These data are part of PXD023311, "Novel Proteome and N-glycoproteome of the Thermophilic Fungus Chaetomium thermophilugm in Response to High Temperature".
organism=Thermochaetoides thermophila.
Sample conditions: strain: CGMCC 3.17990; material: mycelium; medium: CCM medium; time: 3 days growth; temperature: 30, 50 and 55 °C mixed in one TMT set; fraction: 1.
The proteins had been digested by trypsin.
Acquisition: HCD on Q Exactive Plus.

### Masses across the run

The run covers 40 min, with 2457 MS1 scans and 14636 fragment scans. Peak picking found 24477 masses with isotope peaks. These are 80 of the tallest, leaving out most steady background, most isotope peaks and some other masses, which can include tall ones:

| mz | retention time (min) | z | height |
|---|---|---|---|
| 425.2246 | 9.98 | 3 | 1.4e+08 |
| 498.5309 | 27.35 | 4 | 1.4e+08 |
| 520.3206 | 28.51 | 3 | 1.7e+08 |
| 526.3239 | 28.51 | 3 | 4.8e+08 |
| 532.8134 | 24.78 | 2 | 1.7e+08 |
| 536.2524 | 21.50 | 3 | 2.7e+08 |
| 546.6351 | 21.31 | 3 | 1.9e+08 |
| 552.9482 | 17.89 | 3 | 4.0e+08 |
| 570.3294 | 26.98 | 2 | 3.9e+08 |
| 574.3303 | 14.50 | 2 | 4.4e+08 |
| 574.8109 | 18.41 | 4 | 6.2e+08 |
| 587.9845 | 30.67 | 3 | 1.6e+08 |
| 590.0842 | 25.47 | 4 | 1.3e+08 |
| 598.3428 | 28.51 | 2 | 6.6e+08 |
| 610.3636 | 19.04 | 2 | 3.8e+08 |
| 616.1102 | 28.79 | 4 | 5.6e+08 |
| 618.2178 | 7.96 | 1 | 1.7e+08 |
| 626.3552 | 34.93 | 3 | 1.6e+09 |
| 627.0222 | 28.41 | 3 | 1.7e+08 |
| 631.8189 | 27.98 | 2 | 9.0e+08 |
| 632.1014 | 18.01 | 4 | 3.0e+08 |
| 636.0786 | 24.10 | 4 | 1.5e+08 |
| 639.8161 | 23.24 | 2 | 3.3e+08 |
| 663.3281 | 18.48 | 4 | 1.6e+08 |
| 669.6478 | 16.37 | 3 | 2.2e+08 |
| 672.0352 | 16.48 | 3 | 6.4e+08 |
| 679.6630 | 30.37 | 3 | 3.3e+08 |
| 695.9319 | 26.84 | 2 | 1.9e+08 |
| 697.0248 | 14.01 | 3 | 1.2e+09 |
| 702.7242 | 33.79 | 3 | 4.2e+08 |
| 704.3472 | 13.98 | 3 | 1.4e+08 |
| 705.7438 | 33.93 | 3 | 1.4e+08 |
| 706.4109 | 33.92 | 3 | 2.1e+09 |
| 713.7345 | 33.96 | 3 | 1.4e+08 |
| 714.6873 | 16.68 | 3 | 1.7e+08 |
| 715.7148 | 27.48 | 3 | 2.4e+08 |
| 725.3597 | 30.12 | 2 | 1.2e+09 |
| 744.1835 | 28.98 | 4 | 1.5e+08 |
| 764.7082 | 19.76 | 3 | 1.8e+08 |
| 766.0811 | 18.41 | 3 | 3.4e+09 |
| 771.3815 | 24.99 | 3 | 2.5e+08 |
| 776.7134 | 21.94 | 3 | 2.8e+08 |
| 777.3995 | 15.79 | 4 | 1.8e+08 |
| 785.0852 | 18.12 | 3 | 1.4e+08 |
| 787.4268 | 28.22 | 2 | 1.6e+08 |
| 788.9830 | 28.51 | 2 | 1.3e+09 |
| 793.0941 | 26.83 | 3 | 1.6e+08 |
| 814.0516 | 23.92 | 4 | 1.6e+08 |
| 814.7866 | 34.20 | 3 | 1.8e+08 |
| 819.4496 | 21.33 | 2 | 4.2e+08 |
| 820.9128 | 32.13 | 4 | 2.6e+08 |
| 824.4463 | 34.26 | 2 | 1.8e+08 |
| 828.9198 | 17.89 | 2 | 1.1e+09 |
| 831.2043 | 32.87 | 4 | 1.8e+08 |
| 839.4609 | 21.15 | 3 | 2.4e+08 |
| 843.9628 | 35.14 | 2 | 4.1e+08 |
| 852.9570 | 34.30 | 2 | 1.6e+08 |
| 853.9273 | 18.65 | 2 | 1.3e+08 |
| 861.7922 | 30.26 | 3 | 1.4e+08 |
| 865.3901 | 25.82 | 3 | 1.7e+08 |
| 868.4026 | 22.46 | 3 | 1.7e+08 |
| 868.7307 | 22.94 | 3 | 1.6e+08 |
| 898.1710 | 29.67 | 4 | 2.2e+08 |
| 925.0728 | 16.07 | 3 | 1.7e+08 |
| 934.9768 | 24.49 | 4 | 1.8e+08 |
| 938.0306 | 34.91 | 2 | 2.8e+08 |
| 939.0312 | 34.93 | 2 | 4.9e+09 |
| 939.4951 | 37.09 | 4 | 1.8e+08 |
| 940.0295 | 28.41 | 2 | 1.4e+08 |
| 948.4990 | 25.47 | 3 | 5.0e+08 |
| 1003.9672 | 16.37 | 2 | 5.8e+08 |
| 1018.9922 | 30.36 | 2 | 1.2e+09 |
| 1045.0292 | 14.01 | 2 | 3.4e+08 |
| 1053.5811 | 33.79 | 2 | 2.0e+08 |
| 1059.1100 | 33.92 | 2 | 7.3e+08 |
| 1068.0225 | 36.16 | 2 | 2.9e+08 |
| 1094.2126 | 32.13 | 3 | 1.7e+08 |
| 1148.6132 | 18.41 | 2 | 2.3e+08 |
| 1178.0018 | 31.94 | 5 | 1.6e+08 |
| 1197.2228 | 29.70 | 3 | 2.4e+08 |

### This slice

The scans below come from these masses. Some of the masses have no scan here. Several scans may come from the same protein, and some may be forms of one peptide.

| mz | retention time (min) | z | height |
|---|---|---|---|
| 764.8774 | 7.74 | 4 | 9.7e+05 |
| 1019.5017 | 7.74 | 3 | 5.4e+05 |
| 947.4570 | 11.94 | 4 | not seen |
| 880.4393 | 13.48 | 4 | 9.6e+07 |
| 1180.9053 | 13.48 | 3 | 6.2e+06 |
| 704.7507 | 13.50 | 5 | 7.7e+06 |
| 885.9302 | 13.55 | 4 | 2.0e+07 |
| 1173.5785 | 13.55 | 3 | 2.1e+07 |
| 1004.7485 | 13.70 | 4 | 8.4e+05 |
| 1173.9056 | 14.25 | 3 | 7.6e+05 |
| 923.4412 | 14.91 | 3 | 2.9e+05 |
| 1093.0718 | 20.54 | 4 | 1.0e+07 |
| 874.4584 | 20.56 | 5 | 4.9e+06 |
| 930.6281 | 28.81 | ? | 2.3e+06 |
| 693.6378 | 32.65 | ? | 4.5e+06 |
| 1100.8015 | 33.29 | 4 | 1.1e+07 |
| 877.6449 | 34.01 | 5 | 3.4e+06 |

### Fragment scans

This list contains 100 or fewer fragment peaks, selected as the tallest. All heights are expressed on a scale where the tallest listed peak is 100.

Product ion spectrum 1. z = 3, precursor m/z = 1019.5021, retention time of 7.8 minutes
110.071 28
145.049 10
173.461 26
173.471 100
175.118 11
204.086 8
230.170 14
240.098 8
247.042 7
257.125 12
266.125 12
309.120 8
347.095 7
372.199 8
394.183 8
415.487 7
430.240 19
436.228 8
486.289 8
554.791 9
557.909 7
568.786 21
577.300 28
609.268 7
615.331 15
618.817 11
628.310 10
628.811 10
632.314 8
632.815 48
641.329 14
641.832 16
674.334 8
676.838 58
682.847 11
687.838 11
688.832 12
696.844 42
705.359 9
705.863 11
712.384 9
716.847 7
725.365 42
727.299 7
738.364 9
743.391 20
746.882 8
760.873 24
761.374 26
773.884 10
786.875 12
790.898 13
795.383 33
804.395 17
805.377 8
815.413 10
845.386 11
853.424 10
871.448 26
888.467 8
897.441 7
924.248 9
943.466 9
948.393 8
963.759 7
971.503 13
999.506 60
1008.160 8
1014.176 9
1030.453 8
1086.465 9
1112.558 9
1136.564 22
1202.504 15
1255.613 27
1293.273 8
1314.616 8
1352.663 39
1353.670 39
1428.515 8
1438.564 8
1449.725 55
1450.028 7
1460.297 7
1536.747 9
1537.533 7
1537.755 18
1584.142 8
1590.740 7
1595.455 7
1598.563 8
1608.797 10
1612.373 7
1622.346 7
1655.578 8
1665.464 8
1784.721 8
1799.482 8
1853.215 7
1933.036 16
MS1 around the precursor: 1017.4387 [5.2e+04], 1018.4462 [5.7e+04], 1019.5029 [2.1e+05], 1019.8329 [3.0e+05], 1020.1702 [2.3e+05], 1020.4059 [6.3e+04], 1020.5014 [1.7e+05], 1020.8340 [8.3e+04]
Best match: (tmt)-QQEQQQHQQQSPPPSQQQQQQQR
Certainty: 99%
From: Mitochondrial respiratory chain complexes assembly protein rca1-like protein (CTHT_0029080, G0S820, Chaetomium thermophilum)
Labelled peaks: y1 at 175.118, y6 at 815.413, y7 at 943.466, y10 at 1255.613, y10 2+ at 628.310, y11 at 1352.663, y11 2+ at 676.838, y12 at 1449.725, y12 2+ at 725.365, y13 at 1536.747, b2 at 486.289, b3 at 615.331, b4 at 743.391, b5 at 871.448, b6 at 999.506, b7 at 1136.564, b7 2+ at 568.786, b8 2+ at 632.815, b9 2+ at 696.844, b10 2+ at 760.873, b11 2+ at 804.395, y12-NH3 2+ at 716.847, b9-H2O 2+ at 687.838, b11-NH3 at 1590.740, b11-H2O 2+ at 795.383, int(QQ) at 257.125, int(QH) at 266.125, int(QQH) at 394.183, imm. H at 110.071, intact tag at 230.170, y10 2+ isotope at 628.811, b10 2+ isotope at 761.374, y11 isotope at 1353.670

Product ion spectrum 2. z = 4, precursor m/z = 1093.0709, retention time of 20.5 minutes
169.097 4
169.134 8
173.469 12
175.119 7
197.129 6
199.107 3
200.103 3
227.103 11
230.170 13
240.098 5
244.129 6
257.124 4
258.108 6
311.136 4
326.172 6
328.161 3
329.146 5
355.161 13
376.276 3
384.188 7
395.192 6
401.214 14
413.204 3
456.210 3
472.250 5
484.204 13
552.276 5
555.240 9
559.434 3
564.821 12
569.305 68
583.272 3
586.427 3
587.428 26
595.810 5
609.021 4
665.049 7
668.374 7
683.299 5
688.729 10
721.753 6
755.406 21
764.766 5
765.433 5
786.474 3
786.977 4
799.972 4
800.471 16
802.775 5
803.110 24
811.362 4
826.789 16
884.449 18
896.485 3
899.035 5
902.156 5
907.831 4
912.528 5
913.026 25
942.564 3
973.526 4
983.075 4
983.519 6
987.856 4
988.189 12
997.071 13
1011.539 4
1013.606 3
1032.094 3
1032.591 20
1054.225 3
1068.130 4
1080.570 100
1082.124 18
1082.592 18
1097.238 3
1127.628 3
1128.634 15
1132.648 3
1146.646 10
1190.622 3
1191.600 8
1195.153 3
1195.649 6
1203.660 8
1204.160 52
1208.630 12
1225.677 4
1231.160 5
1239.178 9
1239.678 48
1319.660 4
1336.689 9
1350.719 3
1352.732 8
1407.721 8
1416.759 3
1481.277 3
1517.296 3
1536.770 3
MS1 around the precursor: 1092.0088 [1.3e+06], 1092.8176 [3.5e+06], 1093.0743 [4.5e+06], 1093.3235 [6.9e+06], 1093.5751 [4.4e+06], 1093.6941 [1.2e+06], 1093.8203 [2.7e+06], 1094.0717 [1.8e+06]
Best match: (tmt)-K(tmt)PEEAN(deam)NK(tmt)PQPAAVEDAPEQEAQQPVESVPAPER as its M+1 isotope
Certainty: 90%
From: Zinc-binding domain-containing protein (CTHT_0062850, G0SE85, Chaetomium thermophilum)
Labelled peaks: y1 at 175.119, y3 at 401.214, y4 at 472.250, y5 at 569.305, y6 at 668.374, y7 at 755.406, y8 at 884.449, y9 at 983.519, y10 at 1080.570, y11 at 1208.630, y12 at 1336.689, y13 at 1407.721, y14 at 1536.770, b1 at 587.428, b4 at 942.564, b5 at 1013.606, b6 at 1128.634, b6 2+ at 564.821, b8 2+ at 800.471, b10 2+ at 913.026, b10 3+ at 609.021, b12 2+ at 997.071, b12 3+ at 665.049, b13 2+ at 1032.591, b13 3+ at 688.729, b14 2+ at 1082.124, b14 3+ at 721.753, b15 2+ at 1146.646, b15 3+ at 764.766, b16 2+ at 1204.160, b16 3+ at 803.110, b17 2+ at 1239.678, b17 3+ at 826.789, b19 2+ at 1352.732, b19 3+ at 902.156, b20 2+ at 1416.759, b21 2+ at 1481.277, b21 3+ at 987.856, b22 3+ at 1011.539, b23 3+ at 1054.225, y3-NH3 at 384.188, y5-NH3 at 552.276, y11-H2O at 1190.622, y11-NH3 at 1191.600, y11-H2O 2+ at 595.810, y12-NH3 at 1319.660, b16-H2O 2+ at 1195.153, b16-NH3 2+ at 1195.649, b17-NH3 2+ at 1231.160, a1 at 559.434, int(PA) at 169.097, int(PV-CO) at 169.134, int(PV) at 197.129, int(PE-CO) at 199.107, int(AQ) at 200.103, int(PE) at 227.103, int(EQ-H2O) at 240.098, int(QQ) at 257.124, int(EQ) at 258.108, int(QEA-H2O) at 311.136, int(PVE) at 326.172, int(AQQ) at 328.161, int(QEA) at 329.146, int(PEQ) at 355.161, int(PAPE) at 395.192, int(PVES) at 413.204, int(PEQE) at 484.204, int(PEQEA) at 555.240, int(PAAVED) at 583.272, int(PEQEAQ) at 683.299, intact tag at 230.170, b21 3+ isotope at 988.189

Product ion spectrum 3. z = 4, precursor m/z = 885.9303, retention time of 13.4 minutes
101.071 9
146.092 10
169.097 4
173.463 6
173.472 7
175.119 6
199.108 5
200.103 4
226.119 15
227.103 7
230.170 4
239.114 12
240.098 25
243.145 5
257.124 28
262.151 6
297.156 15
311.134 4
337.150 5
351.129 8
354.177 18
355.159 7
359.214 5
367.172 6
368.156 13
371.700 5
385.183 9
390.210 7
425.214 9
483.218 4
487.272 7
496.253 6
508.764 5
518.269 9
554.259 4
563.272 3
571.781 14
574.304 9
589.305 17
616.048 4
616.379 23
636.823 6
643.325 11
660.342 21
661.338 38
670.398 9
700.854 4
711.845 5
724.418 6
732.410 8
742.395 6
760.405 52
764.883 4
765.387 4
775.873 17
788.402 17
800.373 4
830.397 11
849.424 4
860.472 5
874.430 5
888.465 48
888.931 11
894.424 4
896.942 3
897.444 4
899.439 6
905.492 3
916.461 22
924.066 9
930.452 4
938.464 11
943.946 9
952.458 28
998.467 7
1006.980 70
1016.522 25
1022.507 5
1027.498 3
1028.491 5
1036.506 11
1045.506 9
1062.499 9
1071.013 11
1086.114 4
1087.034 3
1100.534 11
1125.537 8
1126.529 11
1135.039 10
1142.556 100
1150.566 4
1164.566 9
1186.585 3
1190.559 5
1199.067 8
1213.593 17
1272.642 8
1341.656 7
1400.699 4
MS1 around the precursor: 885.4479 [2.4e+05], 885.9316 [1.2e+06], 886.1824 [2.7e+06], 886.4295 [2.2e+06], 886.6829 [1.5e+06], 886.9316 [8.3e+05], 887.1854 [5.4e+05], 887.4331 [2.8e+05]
Best match: no confident match

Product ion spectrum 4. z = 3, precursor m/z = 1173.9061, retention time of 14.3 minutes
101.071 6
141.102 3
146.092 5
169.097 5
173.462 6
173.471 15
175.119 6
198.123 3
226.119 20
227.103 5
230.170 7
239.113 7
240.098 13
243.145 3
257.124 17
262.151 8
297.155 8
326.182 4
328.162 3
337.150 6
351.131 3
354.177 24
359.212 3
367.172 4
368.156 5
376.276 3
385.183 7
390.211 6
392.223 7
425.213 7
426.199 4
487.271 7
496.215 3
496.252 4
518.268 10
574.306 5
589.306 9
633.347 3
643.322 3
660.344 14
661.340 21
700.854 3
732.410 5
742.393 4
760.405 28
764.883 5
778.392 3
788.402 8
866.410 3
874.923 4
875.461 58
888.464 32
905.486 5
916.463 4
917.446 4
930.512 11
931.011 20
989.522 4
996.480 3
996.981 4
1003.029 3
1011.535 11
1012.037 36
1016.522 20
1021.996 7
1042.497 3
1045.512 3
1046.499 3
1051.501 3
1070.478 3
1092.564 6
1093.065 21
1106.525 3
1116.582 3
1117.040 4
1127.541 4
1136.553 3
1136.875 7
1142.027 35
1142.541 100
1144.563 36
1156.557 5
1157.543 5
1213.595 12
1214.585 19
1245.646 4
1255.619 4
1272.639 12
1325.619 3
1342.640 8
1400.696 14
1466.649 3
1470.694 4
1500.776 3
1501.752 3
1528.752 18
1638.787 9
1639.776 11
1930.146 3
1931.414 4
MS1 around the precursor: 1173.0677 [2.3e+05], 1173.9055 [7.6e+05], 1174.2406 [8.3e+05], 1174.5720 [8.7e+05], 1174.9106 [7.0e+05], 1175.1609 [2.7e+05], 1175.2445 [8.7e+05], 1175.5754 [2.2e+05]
Best match: (tmt)-EQSSVQQQQQQPQQPAQQ(deam)APEQQAAQQSR
Certainty: 90%
From: Mitochondrial respiratory chain complexes assembly protein rca1-like protein (CTHT_0029080, G0S820, Chaetomium thermophilum)
Labelled peaks: y1 at 175.119, y2 at 262.151, y3 at 390.211, y4 at 518.268, y5 at 589.306, y6 at 660.344, y7 at 788.402, y8 at 916.463, y9 at 1045.512, y11 at 1213.595, y12 at 1342.640, y13 at 1470.694, y15 at 1638.787, y18 2+ at 996.480, b1 at 359.212, b2 at 487.271, b3 at 574.306, b4 at 661.340, b5 at 760.405, b6 at 888.464, b7 at 1016.522, b9 at 1272.639, b10 at 1400.696, b11 at 1528.752, y12-NH3 at 1325.619, y16-H2O 2+ at 874.923, y19-H2O 2+ at 1051.501, b4-H2O at 643.322, b5-H2O at 742.393, b8-NH3 at 1127.541, b9-NH3 at 1255.619, a5 at 732.410, int(PA-CO) at 141.102, int(PA) at 169.097, int(QP-CO) at 198.123, int(QP) at 226.119, int(PE) at 227.103, int(QQ) at 257.124, int(QPA) at 297.155, int(QQA) at 328.162, int(QQP) at 354.177, int(QQQ) at 385.183, int(QQPA) at 425.213, int(PAQQ(deam)) at 426.199, imm. Q at 101.071, intact tag at 230.170, y18 2+ isotope at 996.981

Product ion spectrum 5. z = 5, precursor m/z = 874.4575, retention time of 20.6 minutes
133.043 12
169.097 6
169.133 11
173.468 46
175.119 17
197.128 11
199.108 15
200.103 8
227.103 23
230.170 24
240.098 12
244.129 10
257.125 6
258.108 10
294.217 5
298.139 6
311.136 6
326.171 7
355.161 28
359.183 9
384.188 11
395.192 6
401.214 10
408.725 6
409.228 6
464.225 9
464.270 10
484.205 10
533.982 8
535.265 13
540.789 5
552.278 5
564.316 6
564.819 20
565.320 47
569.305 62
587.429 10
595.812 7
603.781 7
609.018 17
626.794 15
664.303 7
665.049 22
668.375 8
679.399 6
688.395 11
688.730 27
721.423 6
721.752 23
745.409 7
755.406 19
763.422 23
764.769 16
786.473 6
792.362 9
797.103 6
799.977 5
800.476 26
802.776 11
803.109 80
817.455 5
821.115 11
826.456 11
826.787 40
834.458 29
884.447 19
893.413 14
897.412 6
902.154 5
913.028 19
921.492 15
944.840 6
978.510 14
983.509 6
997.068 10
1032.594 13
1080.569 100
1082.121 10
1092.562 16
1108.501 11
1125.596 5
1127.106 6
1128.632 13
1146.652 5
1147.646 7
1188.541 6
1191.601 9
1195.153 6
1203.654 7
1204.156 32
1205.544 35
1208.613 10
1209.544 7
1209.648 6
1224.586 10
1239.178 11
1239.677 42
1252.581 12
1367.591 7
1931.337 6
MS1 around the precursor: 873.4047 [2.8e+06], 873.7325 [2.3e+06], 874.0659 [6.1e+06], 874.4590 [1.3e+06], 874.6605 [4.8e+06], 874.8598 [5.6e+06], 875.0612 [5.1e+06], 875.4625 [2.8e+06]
Best match: (tmt)-K(tmt)PEEAN(deam)NK(tmt)PQPAAVEDAPEQEAQQPVESVPAPER
Certainty: 95%
From: Zinc-binding domain-containing protein (CTHT_0062850, G0SE85, Chaetomium thermophilum)
Labelled peaks: y1 at 175.119, y3 at 401.214, y5 at 569.305, y6 at 668.375, y7 at 755.406, y8 at 884.447, y9 at 983.509, y10 at 1080.569, y10 2+ at 540.789, b1 at 587.429, b1 2+ at 294.217, b6 at 1128.632, b6 2+ at 564.819, b8 2+ at 800.476, b8 3+ at 533.982, b10 2+ at 913.028, b10 3+ at 609.018, b12 2+ at 997.068, b12 3+ at 665.049, b13 2+ at 1032.594, b13 3+ at 688.730, b14 2+ at 1082.121, b14 3+ at 721.752, b15 2+ at 1146.652, b15 3+ at 764.769, b16 2+ at 1204.156, b16 3+ at 803.109, b17 2+ at 1239.677, b17 3+ at 826.787, b19 3+ at 902.154, b20 3+ at 944.840, y3-NH3 at 384.188, y5-NH3 at 552.278, y11-NH3 at 1191.601, y11-H2O 2+ at 595.812, b16-H2O 2+ at 1195.153, int(PA) at 169.097, int(PV-CO) at 169.133, int(PV) at 197.128, int(PE-CO) at 199.108, int(AQ) at 200.103, int(PE) at 227.103, int(EQ-H2O) at 240.098, int(QQ) at 257.125, int(EQ) at 258.108, int(APE) at 298.139, int(PVE) at 326.171, int(PEQ) at 355.161, int(PAPE) at 395.192, int(PEQE) at 484.205, int(PQPAAV) at 564.316, intact tag at 230.170

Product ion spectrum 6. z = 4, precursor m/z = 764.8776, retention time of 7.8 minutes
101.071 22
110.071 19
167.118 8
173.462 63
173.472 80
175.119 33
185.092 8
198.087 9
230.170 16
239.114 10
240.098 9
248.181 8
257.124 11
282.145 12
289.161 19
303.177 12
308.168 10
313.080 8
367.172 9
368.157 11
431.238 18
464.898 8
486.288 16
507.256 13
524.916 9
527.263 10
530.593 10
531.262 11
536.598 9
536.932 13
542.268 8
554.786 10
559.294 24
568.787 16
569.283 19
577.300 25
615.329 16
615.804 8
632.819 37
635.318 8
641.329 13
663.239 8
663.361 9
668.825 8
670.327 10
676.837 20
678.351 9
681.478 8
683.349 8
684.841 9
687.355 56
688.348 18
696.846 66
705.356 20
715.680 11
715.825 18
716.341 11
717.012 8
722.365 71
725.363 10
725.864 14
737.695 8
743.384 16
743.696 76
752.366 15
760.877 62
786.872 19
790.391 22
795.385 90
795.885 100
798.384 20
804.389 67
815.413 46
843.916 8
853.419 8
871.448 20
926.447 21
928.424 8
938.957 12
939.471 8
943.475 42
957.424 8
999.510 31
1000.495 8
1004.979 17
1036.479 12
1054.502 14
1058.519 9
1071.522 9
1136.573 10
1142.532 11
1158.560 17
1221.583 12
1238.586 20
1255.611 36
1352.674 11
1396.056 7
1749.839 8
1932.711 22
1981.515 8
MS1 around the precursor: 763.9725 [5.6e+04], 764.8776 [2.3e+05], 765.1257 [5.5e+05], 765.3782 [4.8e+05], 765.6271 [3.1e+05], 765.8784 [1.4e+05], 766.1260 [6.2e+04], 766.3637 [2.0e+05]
The same neutral mass as scan 1, at another charge and at about the same time. Shared peaks include scan 1's b11 2+, y1, y6, y7, y10, y11, y11 2+ and y12 2+.
Best match: (tmt)-QQEQQQHQQQSPPPSQQQQQQQR
Certainty: 99%
From: Mitochondrial respiratory chain complexes assembly protein rca1-like protein (CTHT_0029080, G0S820, Chaetomium thermophilum)
Labelled peaks: y1 at 175.119, y2 at 303.177, y3 at 431.238, y4 at 559.294, y5 at 687.355, y6 at 815.413, y7 at 943.475, y8 at 1071.522, y9 at 1158.560, y10 at 1255.611, y11 at 1352.674, y11 2+ at 676.837, y12 2+ at 725.363, y20 2+ at 1221.583, b2 at 486.288, b3 at 615.329, b4 at 743.384, b5 at 871.448, b6 at 999.510, b7 at 1136.573, b7 2+ at 568.787, b8 2+ at 632.819, b9 2+ at 696.846, b10 2+ at 760.877, b11 2+ at 804.389, y4-NH3 at 542.268, y5-NH3 at 670.327, y6-NH3 at 798.384, y7-NH3 at 926.447, y8-NH3 at 1054.502, y10-NH3 at 1238.586, b10-NH3 2+ at 752.366, b11-H2O 2+ at 795.385, b11-NH3 2+ at 795.885, b12-H2O 2+ at 843.916, int(SP) at 185.092, int(QQ) at 257.124, int(SPP) at 282.145, int(PPPSQ) at 507.256, int(PPPSQQ) at 635.318, imm. Q at 101.071, imm. H at 110.071, intact tag at 230.170, b7 2+ isotope at 569.283, y12 2+ isotope at 725.864

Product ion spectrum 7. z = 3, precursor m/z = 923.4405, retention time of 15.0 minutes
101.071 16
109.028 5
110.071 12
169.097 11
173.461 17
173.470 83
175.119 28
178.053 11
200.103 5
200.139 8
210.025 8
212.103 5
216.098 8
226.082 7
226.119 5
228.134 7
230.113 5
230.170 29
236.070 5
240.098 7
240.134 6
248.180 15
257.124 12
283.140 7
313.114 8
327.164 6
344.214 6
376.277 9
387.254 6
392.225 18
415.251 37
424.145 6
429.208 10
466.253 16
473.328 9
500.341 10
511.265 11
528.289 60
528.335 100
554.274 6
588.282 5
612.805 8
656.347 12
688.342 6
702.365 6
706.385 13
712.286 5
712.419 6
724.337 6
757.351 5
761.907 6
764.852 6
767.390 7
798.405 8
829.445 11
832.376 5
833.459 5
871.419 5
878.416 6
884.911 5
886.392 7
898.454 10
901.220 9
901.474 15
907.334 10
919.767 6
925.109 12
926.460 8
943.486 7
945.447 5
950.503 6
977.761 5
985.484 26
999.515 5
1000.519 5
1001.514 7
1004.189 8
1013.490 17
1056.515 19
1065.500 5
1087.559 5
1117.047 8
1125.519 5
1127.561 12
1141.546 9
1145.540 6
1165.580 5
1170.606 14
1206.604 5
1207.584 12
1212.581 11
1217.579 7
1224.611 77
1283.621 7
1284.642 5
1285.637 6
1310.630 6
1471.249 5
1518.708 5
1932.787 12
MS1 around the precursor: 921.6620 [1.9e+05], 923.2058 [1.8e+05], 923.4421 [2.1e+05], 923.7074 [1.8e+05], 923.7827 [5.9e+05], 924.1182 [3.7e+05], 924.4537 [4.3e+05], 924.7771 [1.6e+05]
Best match: (tmt)-NALPSN(deam)GNSEN(deam)NTPAASNQQPQQR
Certainty: 30%
Could also be: (tmt)-NALPSN(deam)GN(deam)SENNTPAASNQQPQQR, 25%; (tmt)-NALPSN(deam)GNSENN(deam)TPAASNQQPQQR, 15%; (tmt)-NALPSNGN(deam)SEN(deam)NTPAASNQQPQQR, 5%
The peaks do not settle the modification site.
From: FHA domain-containing protein (CTHT_0026770, G0S6M8, Chaetomium thermophilum), if the peptide is right
Labelled peaks (top candidate): y1 at 175.119, y4 at 528.289, y5 at 656.347, y7 at 898.454, y8 at 985.484, y9 at 1056.515, y10 at 1127.561, y11 at 1224.611, y11 2+ at 612.805, b1 at 344.214, b2 at 415.251, b3 at 528.335, b5 at 712.419, y4-NH3 at 511.265, y11-H2O at 1206.604, y11-NH3 at 1207.584, a2 at 387.254, a3 at 500.341, int(AAS-H2O) at 212.103, int(AAS) at 230.113, int(PAA) at 240.134, int(PAAS) at 327.164, imm. Q at 101.071, intact tag at 230.170

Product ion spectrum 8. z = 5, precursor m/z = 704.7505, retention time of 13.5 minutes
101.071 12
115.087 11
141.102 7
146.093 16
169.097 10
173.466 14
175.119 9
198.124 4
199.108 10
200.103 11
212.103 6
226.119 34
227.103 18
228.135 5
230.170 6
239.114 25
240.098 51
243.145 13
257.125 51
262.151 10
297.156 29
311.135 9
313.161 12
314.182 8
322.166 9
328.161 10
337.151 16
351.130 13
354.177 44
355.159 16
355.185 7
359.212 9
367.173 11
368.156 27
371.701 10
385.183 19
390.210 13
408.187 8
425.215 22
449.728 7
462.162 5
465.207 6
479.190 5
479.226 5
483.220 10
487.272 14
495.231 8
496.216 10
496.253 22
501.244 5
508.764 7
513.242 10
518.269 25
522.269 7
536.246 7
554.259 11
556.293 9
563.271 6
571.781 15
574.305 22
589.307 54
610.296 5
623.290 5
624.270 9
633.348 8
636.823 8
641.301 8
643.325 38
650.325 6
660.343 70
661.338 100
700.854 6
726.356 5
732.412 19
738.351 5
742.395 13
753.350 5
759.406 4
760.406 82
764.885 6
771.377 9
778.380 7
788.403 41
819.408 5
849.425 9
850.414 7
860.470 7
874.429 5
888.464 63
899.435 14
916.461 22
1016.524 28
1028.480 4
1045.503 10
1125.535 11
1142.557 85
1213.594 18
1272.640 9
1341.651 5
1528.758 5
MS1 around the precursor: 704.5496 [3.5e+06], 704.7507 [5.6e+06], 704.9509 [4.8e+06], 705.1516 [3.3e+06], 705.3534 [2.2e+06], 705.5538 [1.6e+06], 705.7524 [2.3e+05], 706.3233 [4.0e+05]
Best match: (tmt)-EQSSVQQQQQQPQQPAQQAPEQQAAQQSR as its M+1 isotope
Certainty: 95%
From: Mitochondrial respiratory chain complexes assembly protein rca1-like protein (CTHT_0029080, G0S820, Chaetomium thermophilum)
Labelled peaks: y1 at 175.119, y2 at 262.151, y3 at 390.210, y4 at 518.269, y5 at 589.307, y6 at 660.343, y7 at 788.403, y8 at 916.461, y9 at 1045.503, y10 at 1142.557, y10 2+ at 571.781, y11 at 1213.594, y12 at 1341.651, y15 2+ at 819.408, b1 at 359.212, b2 at 487.272, b3 at 574.305, b4 at 661.338, b5 at 760.406, b6 at 888.464, b7 at 1016.524, b9 at 1272.640, b11 at 1528.758, y4-NH3 at 501.244, y6-NH3 2+ at 322.166, y7-NH3 at 771.377, y8-NH3 at 899.435, y8-H2O 2+ at 449.728, y9-NH3 at 1028.480, y10-NH3 at 1125.535, y10-NH3 2+ at 563.271, y13-H2O 2+ at 726.356, y16-H2O 2+ at 874.429, b3-H2O at 556.293, b4-H2O at 643.325, b5-H2O at 742.395, a5 at 732.412, a6 at 860.470, int(PA-CO) at 141.102, int(PA) at 169.097, int(QP-CO) at 198.124, int(PE-CO) at 199.108, int(AQ) at 200.103, int(QP) at 226.119, int(PE) at 227.103, int(VQ) at 228.135, int(QQ) at 257.125, int(QPA) at 297.156, int(AQQ) at 328.161, int(PEQ-H2O) at 337.151, int(QQP) at 354.177, int(PEQ) at 355.159, int(QQQ) at 385.183, int(QQPA) at 425.215, int(PEQQ) at 483.220, int(PAQQA) at 496.253, int(QQQQ) at 513.242, int(PQQPA) at 522.269, int(PEQQA) at 554.259, int(PQQPAQ) at 650.325, imm. Q at 101.071, intact tag at 230.170

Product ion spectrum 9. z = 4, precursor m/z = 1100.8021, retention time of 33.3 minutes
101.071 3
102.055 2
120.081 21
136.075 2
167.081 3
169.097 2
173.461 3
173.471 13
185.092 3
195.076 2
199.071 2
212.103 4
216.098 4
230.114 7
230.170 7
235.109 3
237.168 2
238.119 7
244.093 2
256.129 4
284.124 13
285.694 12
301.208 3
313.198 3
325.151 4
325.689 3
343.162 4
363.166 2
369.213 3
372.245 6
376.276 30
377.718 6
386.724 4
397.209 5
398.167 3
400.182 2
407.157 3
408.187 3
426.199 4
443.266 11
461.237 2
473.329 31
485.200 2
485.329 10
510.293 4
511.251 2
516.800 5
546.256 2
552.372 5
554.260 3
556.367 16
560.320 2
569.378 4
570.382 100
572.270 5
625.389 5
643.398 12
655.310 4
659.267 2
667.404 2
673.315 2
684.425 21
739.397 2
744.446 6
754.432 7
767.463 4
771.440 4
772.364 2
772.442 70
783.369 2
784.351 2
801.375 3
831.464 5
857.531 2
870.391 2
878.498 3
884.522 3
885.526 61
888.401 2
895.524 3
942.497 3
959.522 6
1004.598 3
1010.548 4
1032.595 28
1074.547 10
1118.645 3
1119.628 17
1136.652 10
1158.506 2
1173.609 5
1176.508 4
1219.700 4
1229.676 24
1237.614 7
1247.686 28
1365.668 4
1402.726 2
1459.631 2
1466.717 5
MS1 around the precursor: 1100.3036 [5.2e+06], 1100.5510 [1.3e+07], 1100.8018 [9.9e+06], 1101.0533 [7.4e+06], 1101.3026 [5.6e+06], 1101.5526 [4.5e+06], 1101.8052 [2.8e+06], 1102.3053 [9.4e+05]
Best match: (tmt)-AALASELFSQPSASTQTQ(deam)SSSNPADILTQYDQM(ox)NPPK(tmt) as its M+1 isotope
Certainty: 40%
Could also be: (tmt)-AALASELFSQPSASTQ(deam)TQSSSNPADILTQYDQM(ox)NPPK(tmt) as its M+1 isotope, 40%
From: Putative ribosomal protein (CTHT_0062380, G0SE45, Chaetomium thermophilum), if the peptide is right
Labelled peaks (top candidate): y1 at 376.276, y2 at 473.329, y2 2+ at 237.168, y3 at 570.382, y3 2+ at 285.694, y4 at 684.425, y5 at 831.464, y6 at 959.522, y7 at 1074.547, y8 at 1237.614, y9 at 1365.668, y10 at 1466.717, b1 at 301.208, b2 at 372.245, b3 at 485.329, b4 at 556.367, b5 at 643.398, b6 at 772.442, b7 at 885.526, b8 at 1032.595, b9 at 1119.628, b10 at 1247.686, y3-H2O at 552.372, y4-NH3 at 667.404, y5-CH4SO at 767.463, y6-CH4SO at 895.524, y6-NH3 at 942.497, y7-CH4SO at 1010.548, y8-CH4SO at 1173.609, y10-CH4SO at 1402.726, b5-H2O at 625.389, b6-H2O at 754.432, b10-H2O at 1229.676, a6 at 744.446, a7 at 857.531, a8 at 1004.598, int(PS-H2O) at 167.081, int(PA) at 169.097, int(PS) at 185.092, int(NP) at 212.103, int(SQ) at 216.098, int(TQ) at 230.114, int(FS) at 235.109, int(PSA-H2O) at 238.119, int(DQ) at 244.093, int(PSA) at 256.129, int(PAD) at 284.124, int(PSAS) at 343.162, int(FSQ) at 363.166, int(PADI) at 397.209, int(NPAD) at 398.167, int(SQPS) at 400.182, int(QYD) at 407.157, int(PADIL) at 510.293, int(PSASTQ) at 572.270, imm. Q at 101.071, imm. E at 102.055, imm. F at 120.081, imm. Y at 136.075, intact tag at 230.170

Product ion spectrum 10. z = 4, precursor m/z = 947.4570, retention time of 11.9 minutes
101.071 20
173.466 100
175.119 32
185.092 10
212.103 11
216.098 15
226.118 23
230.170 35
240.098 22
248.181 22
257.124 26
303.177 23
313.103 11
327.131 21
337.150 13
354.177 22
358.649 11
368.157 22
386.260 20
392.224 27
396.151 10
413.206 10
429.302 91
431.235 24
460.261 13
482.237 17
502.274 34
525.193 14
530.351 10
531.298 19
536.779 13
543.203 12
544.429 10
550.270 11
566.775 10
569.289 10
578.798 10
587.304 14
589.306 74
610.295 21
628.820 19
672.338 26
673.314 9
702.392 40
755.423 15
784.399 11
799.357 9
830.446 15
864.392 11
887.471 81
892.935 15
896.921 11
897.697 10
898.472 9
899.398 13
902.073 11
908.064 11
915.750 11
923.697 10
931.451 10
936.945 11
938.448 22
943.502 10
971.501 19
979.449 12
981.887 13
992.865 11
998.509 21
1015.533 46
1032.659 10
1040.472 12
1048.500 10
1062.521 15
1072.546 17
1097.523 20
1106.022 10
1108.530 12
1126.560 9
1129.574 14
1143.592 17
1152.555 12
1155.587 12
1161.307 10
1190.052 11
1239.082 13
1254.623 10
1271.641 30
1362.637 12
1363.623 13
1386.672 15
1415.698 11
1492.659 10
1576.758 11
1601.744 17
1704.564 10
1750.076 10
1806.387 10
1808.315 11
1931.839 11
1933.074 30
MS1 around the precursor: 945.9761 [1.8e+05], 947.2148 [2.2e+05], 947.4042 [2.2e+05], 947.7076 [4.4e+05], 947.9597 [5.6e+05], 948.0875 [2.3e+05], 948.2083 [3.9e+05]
Best match: AK(tmt)PNDSETTTSSQPQQQQSQDQQQGQLSAQQR
Certainty: 99%
From: Mitochondrial respiratory chain complexes assembly protein rca1-like protein (CTHT_0029080, G0S820, Chaetomium thermophilum)
Labelled peaks: y1 at 175.119, y2 at 303.177, y3 at 431.235, y4 at 502.274, y5 at 589.306, y6 at 702.392, y7 at 830.446, y8 at 887.471, y9 at 1015.533, y10 at 1143.592, y11 at 1271.641, y12 at 1386.672, y14 at 1601.744, y19 2+ at 1106.022, b2 at 429.302, b5 at 755.423, b7 at 971.501, b8 at 1072.546, b8 2+ at 536.779, b9 2+ at 587.304, b13 at 1576.758, y9-NH3 at 998.509, y10-NH3 at 1126.560, y11-NH3 at 1254.623, y18-H2O 2+ at 1048.500, y19-NH3 2+ at 1097.523, b9-H2O at 1155.587, b10-H2O 2+ at 628.820, b11-H2O 2+ at 672.338, b15-NH3 2+ at 892.935, a7 at 943.502, int(PN) at 212.103, int(SQ) at 216.098, int(QP) at 226.118, int(QQ) at 257.124, int(PND) at 327.131, int(QPQ) at 354.177, int(QPQQ) at 482.237, int(PNDSE) at 543.203, int(PQQQQ) at 610.295, imm. Q at 101.071, intact tag at 230.170

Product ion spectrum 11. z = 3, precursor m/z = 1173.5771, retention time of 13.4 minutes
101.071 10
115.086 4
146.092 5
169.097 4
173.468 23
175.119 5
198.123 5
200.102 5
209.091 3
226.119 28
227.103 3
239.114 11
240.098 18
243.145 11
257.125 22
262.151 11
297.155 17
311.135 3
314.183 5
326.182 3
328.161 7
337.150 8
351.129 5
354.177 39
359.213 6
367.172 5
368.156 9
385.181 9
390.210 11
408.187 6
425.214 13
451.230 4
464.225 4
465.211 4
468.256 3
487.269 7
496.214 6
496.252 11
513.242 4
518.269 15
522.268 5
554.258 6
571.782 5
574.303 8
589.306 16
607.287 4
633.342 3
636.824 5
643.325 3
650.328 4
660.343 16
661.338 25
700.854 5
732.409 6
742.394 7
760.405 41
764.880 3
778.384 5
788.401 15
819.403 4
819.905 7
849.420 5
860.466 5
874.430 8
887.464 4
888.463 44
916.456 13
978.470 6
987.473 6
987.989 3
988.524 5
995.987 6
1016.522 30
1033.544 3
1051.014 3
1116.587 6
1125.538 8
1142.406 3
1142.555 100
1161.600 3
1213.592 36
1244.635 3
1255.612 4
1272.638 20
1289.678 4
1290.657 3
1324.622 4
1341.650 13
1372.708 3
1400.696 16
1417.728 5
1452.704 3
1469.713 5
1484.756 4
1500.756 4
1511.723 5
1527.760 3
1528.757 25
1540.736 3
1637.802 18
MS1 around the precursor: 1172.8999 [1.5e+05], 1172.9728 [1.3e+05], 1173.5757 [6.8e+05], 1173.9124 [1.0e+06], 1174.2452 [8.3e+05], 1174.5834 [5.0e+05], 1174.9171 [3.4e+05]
Relative to scan 4, the neutral mass is about 0.99 Da lighter. Recurring here: scan 4's y2, y3, y4, y5, y6, y7, y8 and y11. Shifted by that mass, divided by the ion's charge: that scan's y12 to 1341.650, y13 to 1469.713, y15 to 1637.802, y18 2+ to 995.987.
Best match: (tmt)-EQSSVQQQQQQPQQPAQQAPEQQAAQQSR
Certainty: 99%
From: Mitochondrial respiratory chain complexes assembly protein rca1-like protein (CTHT_0029080, G0S820, Chaetomium thermophilum)
Labelled peaks: y1 at 175.119, y2 at 262.151, y3 at 390.210, y4 at 518.269, y5 at 589.306, y6 at 660.343, y7 at 788.401, y8 at 916.456, y10 at 1142.555, y10 2+ at 571.782, y11 at 1213.592, y12 at 1341.650, y13 at 1469.713, y14 at 1540.736, y15 at 1637.802, y15 2+ at 819.403, y18 2+ at 995.987, b1 at 359.213, b2 at 487.269, b3 at 574.303, b4 at 661.338, b5 at 760.405, b6 at 888.463, b7 at 1016.522, b9 at 1272.638, b10 at 1400.696, b11 at 1528.757, y10-NH3 at 1125.538, y12-NH3 at 1324.622, y16-H2O 2+ at 874.430, y18-NH3 2+ at 987.473, y19-H2O 2+ at 1051.014, b4-H2O at 643.325, b5-H2O at 742.394, b9-NH3 at 1255.612, b11-NH3 at 1511.723, a4 at 633.342, a5 at 732.409, a6 at 860.466, a7 at 988.524, a10 at 1372.708, a11 at 1500.756, int(PA) at 169.097, int(QP-CO) at 198.123, int(AQ) at 200.102, int(PE-H2O) at 209.091, int(QP) at 226.119, int(PE) at 227.103, int(QQ) at 257.125, int(QPA) at 297.155, int(AQQ) at 328.161, int(QQP) at 354.177, int(QQQ) at 385.181, int(QQPA) at 425.214, int(PQQP) at 451.230, int(PAQQA) at 496.252, int(QQQQ) at 513.242, int(PQQPA) at 522.268, int(PEQQA) at 554.258, int(PQQPAQ) at 650.328, imm. Q at 101.071, y15 2+ isotope at 819.905

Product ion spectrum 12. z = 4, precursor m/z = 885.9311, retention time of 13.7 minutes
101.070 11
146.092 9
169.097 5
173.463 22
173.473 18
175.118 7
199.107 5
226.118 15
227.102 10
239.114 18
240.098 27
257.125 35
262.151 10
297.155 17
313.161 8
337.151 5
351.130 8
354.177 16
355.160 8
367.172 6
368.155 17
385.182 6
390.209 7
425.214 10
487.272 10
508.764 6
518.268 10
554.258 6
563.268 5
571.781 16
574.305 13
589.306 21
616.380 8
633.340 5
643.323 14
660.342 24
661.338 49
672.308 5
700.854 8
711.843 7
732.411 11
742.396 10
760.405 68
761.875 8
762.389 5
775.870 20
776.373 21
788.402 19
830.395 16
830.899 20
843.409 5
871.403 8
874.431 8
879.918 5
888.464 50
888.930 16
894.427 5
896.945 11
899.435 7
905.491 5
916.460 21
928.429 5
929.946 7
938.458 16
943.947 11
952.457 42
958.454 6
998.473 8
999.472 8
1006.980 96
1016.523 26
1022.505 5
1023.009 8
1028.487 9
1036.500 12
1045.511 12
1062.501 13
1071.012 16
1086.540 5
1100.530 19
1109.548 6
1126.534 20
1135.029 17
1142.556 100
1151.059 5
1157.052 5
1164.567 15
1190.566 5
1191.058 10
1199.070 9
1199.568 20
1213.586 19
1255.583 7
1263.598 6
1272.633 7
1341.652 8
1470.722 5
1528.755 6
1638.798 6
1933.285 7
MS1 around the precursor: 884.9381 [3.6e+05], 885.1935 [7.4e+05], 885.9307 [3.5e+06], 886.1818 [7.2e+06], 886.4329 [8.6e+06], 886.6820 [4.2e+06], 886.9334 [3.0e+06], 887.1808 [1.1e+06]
Best match: none found

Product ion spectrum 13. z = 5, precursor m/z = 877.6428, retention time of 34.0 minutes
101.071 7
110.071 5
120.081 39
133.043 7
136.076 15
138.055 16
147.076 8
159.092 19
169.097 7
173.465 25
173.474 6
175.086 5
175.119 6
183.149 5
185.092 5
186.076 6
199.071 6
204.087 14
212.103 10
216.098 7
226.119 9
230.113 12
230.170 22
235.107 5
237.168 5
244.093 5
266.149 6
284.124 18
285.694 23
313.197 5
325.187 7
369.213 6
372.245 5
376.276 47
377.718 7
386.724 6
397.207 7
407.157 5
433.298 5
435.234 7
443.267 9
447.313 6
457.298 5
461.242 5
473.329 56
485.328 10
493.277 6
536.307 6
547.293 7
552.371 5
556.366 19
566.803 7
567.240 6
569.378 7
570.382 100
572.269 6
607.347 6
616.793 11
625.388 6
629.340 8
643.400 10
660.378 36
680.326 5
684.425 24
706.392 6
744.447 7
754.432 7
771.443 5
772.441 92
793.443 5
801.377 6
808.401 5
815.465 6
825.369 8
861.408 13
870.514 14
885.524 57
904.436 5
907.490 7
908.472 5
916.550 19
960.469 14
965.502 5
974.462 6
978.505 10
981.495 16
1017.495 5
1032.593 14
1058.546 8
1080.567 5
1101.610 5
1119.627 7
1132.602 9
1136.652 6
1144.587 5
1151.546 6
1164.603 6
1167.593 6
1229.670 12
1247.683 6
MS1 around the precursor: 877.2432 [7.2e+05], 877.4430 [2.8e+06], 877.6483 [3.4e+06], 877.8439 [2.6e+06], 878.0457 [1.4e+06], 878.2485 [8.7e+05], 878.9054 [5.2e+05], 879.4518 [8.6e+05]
Best match: (tmt)-AALASELFSQPSASTQTQSSSNPADILTQ(deam)YDQMNPPK(tmt) as its M+1 isotope
Certainty: 55%
Could also be: (tmt)-AALASELFSQPSASTQ(deam)TQSSSN(deam)PADILTQYDQMNPPK(tmt), 5%; (tmt)-AALASELFSQPSASTQTQ(deam)SSSN(deam)PADILTQYDQMNPPK(tmt), 5%; (tmt)-AALASELFSQPSASTQTQSSSNPADILTQYDQ(deam)MNPPK(tmt) as its M+1 isotope, 5%
From: Putative ribosomal protein (CTHT_0062380, G0SE45, Chaetomium thermophilum), if the peptide is right
Labelled peaks (top candidate): y1 at 376.276, y2 at 473.329, y2 2+ at 237.168, y3 at 570.382, y3 2+ at 285.694, y4 at 684.425, y5 at 815.465, y7 at 1058.546, b2 at 372.245, b3 at 485.328, b4 at 556.366, b5 at 643.400, b6 at 772.441, b7 at 885.524, b8 at 1032.593, b9 at 1119.627, b10 at 1247.683, y3-H2O at 552.371, b5-H2O at 625.388, b6-H2O at 754.432, b9-H2O at 1101.610, b10-H2O at 1229.670, a6 at 744.447, int(PA) at 169.097, int(PS) at 185.092, int(NP) at 212.103, int(SQ) at 216.098, int(QP) at 226.119, int(TQ) at 230.113, int(FS) at 235.107, int(DQ) at 244.093, int(PAD) at 284.124, int(PADI) at 397.207, int(YDQ) at 407.157, int(PSASTQ) at 572.269, imm. Q at 101.071, imm. F at 120.081, imm. Y at 136.076, intact tag at 230.170

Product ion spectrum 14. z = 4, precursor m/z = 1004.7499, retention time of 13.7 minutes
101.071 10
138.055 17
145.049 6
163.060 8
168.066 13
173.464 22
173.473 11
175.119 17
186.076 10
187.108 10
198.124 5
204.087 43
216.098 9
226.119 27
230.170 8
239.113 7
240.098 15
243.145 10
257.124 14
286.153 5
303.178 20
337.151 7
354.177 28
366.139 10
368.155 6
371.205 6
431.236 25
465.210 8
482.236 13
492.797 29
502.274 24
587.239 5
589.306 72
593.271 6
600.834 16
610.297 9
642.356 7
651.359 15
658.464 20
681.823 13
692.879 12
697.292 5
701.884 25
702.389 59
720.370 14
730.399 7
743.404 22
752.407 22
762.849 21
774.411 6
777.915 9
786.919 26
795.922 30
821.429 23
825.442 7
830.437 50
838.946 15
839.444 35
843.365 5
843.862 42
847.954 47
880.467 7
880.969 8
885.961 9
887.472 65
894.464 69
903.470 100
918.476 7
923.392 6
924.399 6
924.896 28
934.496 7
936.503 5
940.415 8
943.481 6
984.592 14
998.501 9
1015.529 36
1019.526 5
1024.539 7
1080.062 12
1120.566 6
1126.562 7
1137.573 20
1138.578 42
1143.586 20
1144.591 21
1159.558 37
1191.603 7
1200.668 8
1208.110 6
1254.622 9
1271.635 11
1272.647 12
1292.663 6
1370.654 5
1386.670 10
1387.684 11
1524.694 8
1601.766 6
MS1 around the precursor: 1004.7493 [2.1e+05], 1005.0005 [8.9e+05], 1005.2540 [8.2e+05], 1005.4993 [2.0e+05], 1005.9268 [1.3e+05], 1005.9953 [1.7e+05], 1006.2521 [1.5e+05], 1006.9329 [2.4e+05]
Compared with scan 10, the neutral mass is about 229.17 Da heavier. Shared peaks include that scan's y5, y6, y8, y9, y10, y11, y12 and y14. Shifted by that mass, divided by the ion's charge: that scan's b2 to 658.464, b5 to 984.592, b7 to 1200.668, b8 2+ to 651.359, b9 2+ to 701.884.
Best match: (tmt)-AK(tmt)PNDSETTTSSQPQQQQSQDQQQGQLSAQQR
Certainty: 99%
From: Mitochondrial respiratory chain complexes assembly protein rca1-like protein (CTHT_0029080, G0S820, Chaetomium thermophilum)
Labelled peaks: y1 at 175.119, y2 at 303.178, y3 at 431.236, y4 at 502.274, y5 at 589.306, y6 at 702.389, y8 at 887.472, y9 at 1015.529, y10 at 1143.586, y11 at 1271.635, y12 at 1386.670, y14 at 1601.766, b2 at 658.464, b5 at 984.592, b5 2+ at 492.797, b7 at 1200.668, b7 2+ at 600.834, b8 2+ at 651.359, b9 2+ at 701.884, b10 2+ at 752.407, b11 2+ at 795.922, b12 2+ at 839.444, b13 2+ at 903.470, b16 2+ at 1080.062, b18 2+ at 1208.110, y2-NH3 at 286.153, y9-NH3 at 998.501, y10-NH3 at 1126.562, y11-NH3 at 1254.622, b8-H2O 2+ at 642.356, b9-H2O 2+ at 692.879, b10-H2O 2+ at 743.404, b11-H2O 2+ at 786.919, b13-H2O 2+ at 894.464, b14-NH3 2+ at 943.481, int(QP-CO) at 198.124, int(SQ) at 216.098, int(QP) at 226.119, int(QQ) at 257.124, int(QPQ) at 354.177, int(QPQQ) at 482.236, int(PQQQQ) at 610.297, imm. Q at 101.071, intact tag at 230.170, y10 isotope at 1144.591, y11 isotope at 1272.647, y12 isotope at 1387.684

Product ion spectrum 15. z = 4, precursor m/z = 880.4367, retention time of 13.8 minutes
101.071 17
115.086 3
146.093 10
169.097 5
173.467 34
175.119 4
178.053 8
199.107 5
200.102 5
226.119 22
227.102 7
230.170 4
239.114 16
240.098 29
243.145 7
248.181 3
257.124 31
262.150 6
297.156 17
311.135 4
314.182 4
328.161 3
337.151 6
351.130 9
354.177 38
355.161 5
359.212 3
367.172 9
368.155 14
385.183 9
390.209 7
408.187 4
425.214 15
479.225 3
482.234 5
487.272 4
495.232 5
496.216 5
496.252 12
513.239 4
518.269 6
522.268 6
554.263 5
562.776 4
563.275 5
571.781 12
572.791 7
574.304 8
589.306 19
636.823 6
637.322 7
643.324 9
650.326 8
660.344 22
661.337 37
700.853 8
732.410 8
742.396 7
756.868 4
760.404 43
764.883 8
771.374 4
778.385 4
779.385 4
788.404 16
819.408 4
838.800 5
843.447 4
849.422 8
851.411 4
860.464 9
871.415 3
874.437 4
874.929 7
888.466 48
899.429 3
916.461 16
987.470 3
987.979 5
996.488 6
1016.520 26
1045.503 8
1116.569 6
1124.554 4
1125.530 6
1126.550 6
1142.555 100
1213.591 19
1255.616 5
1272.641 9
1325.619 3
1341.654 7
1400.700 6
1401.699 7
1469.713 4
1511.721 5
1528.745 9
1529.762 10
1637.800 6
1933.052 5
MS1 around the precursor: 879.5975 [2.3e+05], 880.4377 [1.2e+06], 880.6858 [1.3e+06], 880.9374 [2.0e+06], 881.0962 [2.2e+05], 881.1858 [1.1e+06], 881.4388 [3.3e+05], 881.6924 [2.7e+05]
Same neutral mass as scan 11, in a different charge state and at about the same time. Shared peaks include scan 11's y8, y10, y10 2+, y11, y12, y13, y15 and y15 2+.
Best match: (tmt)-EQSSVQQQQQQPQQPAQQAPEQQAAQQSR
Certainty: 99%
From: Mitochondrial respiratory chain complexes assembly protein rca1-like protein (CTHT_0029080, G0S820, Chaetomium thermophilum)
Labelled peaks: y1 at 175.119, y2 at 262.150, y3 at 390.209, y4 at 518.269, y5 at 589.306, y6 at 660.344, y7 at 788.404, y8 at 916.461, y9 at 1045.503, y10 at 1142.555, y10 2+ at 571.781, y11 at 1213.591, y12 at 1341.654, y13 at 1469.713, y15 at 1637.800, y15 2+ at 819.408, b1 at 359.212, b2 at 487.272, b3 at 574.304, b4 at 661.337, b5 at 760.404, b6 at 888.466, b7 at 1016.520, b9 at 1272.641, b10 at 1400.700, b11 at 1528.745, y7-NH3 at 771.374, y8-NH3 at 899.429, y10-H2O at 1124.554, y10-NH3 at 1125.530, y10-H2O 2+ at 562.776, y10-NH3 2+ at 563.275, y16-H2O 2+ at 874.437, y16-NH3 2+ at 874.929, y18-NH3 2+ at 987.470, b4-H2O at 643.324, b5-H2O at 742.396, b9-NH3 at 1255.616, b11-NH3 at 1511.721, a5 at 732.410, a6 at 860.464, int(PA) at 169.097, int(PE-CO) at 199.107, int(AQ) at 200.102, int(QP) at 226.119, int(PE) at 227.102, int(QQ) at 257.124, int(QPA) at 297.156, int(AQQ) at 328.161, int(PEQ-H2O) at 337.151, int(QQP) at 354.177, int(PEQ) at 355.161, int(QQQ) at 385.183, int(QQPA) at 425.214, int(QQQP) at 482.234, int(PAQQA) at 496.252, int(QQQQ) at 513.239, int(PQQPA) at 522.268, int(PQQPAQ) at 650.326, imm. Q at 101.071, intact tag at 230.170, y18-NH3 2+ isotope at 987.979, b10 isotope at 1401.699, b11 isotope at 1529.762

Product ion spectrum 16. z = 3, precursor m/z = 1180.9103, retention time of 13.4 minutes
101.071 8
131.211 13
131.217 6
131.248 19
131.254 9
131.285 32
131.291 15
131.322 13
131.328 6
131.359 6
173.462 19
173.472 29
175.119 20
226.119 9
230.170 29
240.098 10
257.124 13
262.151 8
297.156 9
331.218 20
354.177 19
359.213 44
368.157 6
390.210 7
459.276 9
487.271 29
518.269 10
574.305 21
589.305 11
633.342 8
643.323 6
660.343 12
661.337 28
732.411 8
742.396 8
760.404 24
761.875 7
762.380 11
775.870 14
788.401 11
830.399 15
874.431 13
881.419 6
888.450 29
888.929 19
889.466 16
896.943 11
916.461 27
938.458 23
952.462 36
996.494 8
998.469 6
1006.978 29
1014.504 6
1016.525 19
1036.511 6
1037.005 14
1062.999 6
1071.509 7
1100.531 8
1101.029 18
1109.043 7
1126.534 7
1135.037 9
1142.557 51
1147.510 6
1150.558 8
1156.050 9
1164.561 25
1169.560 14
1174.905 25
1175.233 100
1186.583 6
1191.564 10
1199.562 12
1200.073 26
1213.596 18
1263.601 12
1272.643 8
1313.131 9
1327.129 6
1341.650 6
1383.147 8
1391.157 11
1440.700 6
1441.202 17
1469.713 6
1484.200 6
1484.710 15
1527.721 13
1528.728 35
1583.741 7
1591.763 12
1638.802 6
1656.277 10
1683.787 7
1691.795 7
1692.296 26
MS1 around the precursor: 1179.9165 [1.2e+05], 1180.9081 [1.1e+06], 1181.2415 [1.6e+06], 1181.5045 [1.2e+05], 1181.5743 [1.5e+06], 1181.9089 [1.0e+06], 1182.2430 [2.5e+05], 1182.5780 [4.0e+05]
Best match: unknown

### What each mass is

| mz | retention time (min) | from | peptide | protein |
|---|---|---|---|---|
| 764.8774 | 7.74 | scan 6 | (tmt)-QQEQQQHQQQSPPPSQQQQQQQR | Mitochondrial respiratory chain complexes assembly protein rca1-like protein (G0S820) |
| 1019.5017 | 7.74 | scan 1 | (tmt)-QQEQQQHQQQSPPPSQQQQQQQR | Mitochondrial respiratory chain complexes assembly protein rca1-like protein (G0S820) |
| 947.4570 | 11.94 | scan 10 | AK(tmt)PNDSETTTSSQPQQQQSQDQQQGQLSAQQR | Mitochondrial respiratory chain complexes assembly protein rca1-like protein (G0S820) |
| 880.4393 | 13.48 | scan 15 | (tmt)-EQSSVQQQQQQPQQPAQQAPEQQAAQQSR | Mitochondrial respiratory chain complexes assembly protein rca1-like protein (G0S820) |
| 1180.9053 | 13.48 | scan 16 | not assigned | - |
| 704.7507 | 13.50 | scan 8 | (tmt)-EQSSVQQQQQQPQQPAQQAPEQQAAQQSR as its M+1 isotope | Mitochondrial respiratory chain complexes assembly protein rca1-like protein (G0S820) |
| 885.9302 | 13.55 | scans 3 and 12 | not assigned | - |
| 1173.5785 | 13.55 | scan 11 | (tmt)-EQSSVQQQQQQPQQPAQQAPEQQAAQQSR | Mitochondrial respiratory chain complexes assembly protein rca1-like protein (G0S820) |
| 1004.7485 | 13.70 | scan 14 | (tmt)-AK(tmt)PNDSETTTSSQPQQQQSQDQQQGQLSAQQR | Mitochondrial respiratory chain complexes assembly protein rca1-like protein (G0S820) |
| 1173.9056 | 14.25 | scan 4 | (tmt)-EQSSVQQQQQQPQQPAQQ(deam)APEQQAAQQSR | Mitochondrial respiratory chain complexes assembly protein rca1-like protein (G0S820) |
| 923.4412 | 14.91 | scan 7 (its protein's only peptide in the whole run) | (tmt)-NALPSN(deam)GNSEN(deam)NTPAASNQQPQQR (only a guess) | FHA domain-containing protein (G0S6M8), if the peptide is right (rests on one peptide) |
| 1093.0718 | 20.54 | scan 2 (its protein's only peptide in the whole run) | (tmt)-K(tmt)PEEAN(deam)NK(tmt)PQPAAVEDAPEQEAQQPVESVPAPER as its M+1 isotope | Zinc-binding domain-containing protein (G0SE85) (rests on one peptide) |
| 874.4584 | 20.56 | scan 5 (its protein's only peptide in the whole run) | (tmt)-K(tmt)PEEAN(deam)NK(tmt)PQPAAVEDAPEQEAQQPVESVPAPER | Zinc-binding domain-containing protein (G0SE85) (rests on one peptide) |
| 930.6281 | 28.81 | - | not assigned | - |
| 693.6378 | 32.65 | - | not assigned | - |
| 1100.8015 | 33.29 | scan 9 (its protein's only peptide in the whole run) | (tmt)-AALASELFSQPSASTQTQ(deam)SSSNPADILTQYDQM(ox)NPPK(tmt) as its M+1 isotope (only a guess) | Putative ribosomal protein (G0SE45), if the peptide is right (rests on one peptide) |
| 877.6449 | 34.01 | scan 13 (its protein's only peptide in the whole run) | (tmt)-AALASELFSQPSASTQTQSSSNPADILTQ(deam)YDQMNPPK(tmt) as its M+1 isotope (uncertain) | Putative ribosomal protein (G0SE45), if the peptide is right (rests on one peptide) |

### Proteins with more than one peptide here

- Scans 1, 4, 6, 8, 10, 11, 14 and 15: 3 peptides of Mitochondrial respiratory chain complexes assembly protein rca1-like protein (CTHT_0029080, G0S820, Chaetomium thermophilum). These scans cover residues 170-253 of its 953 residues.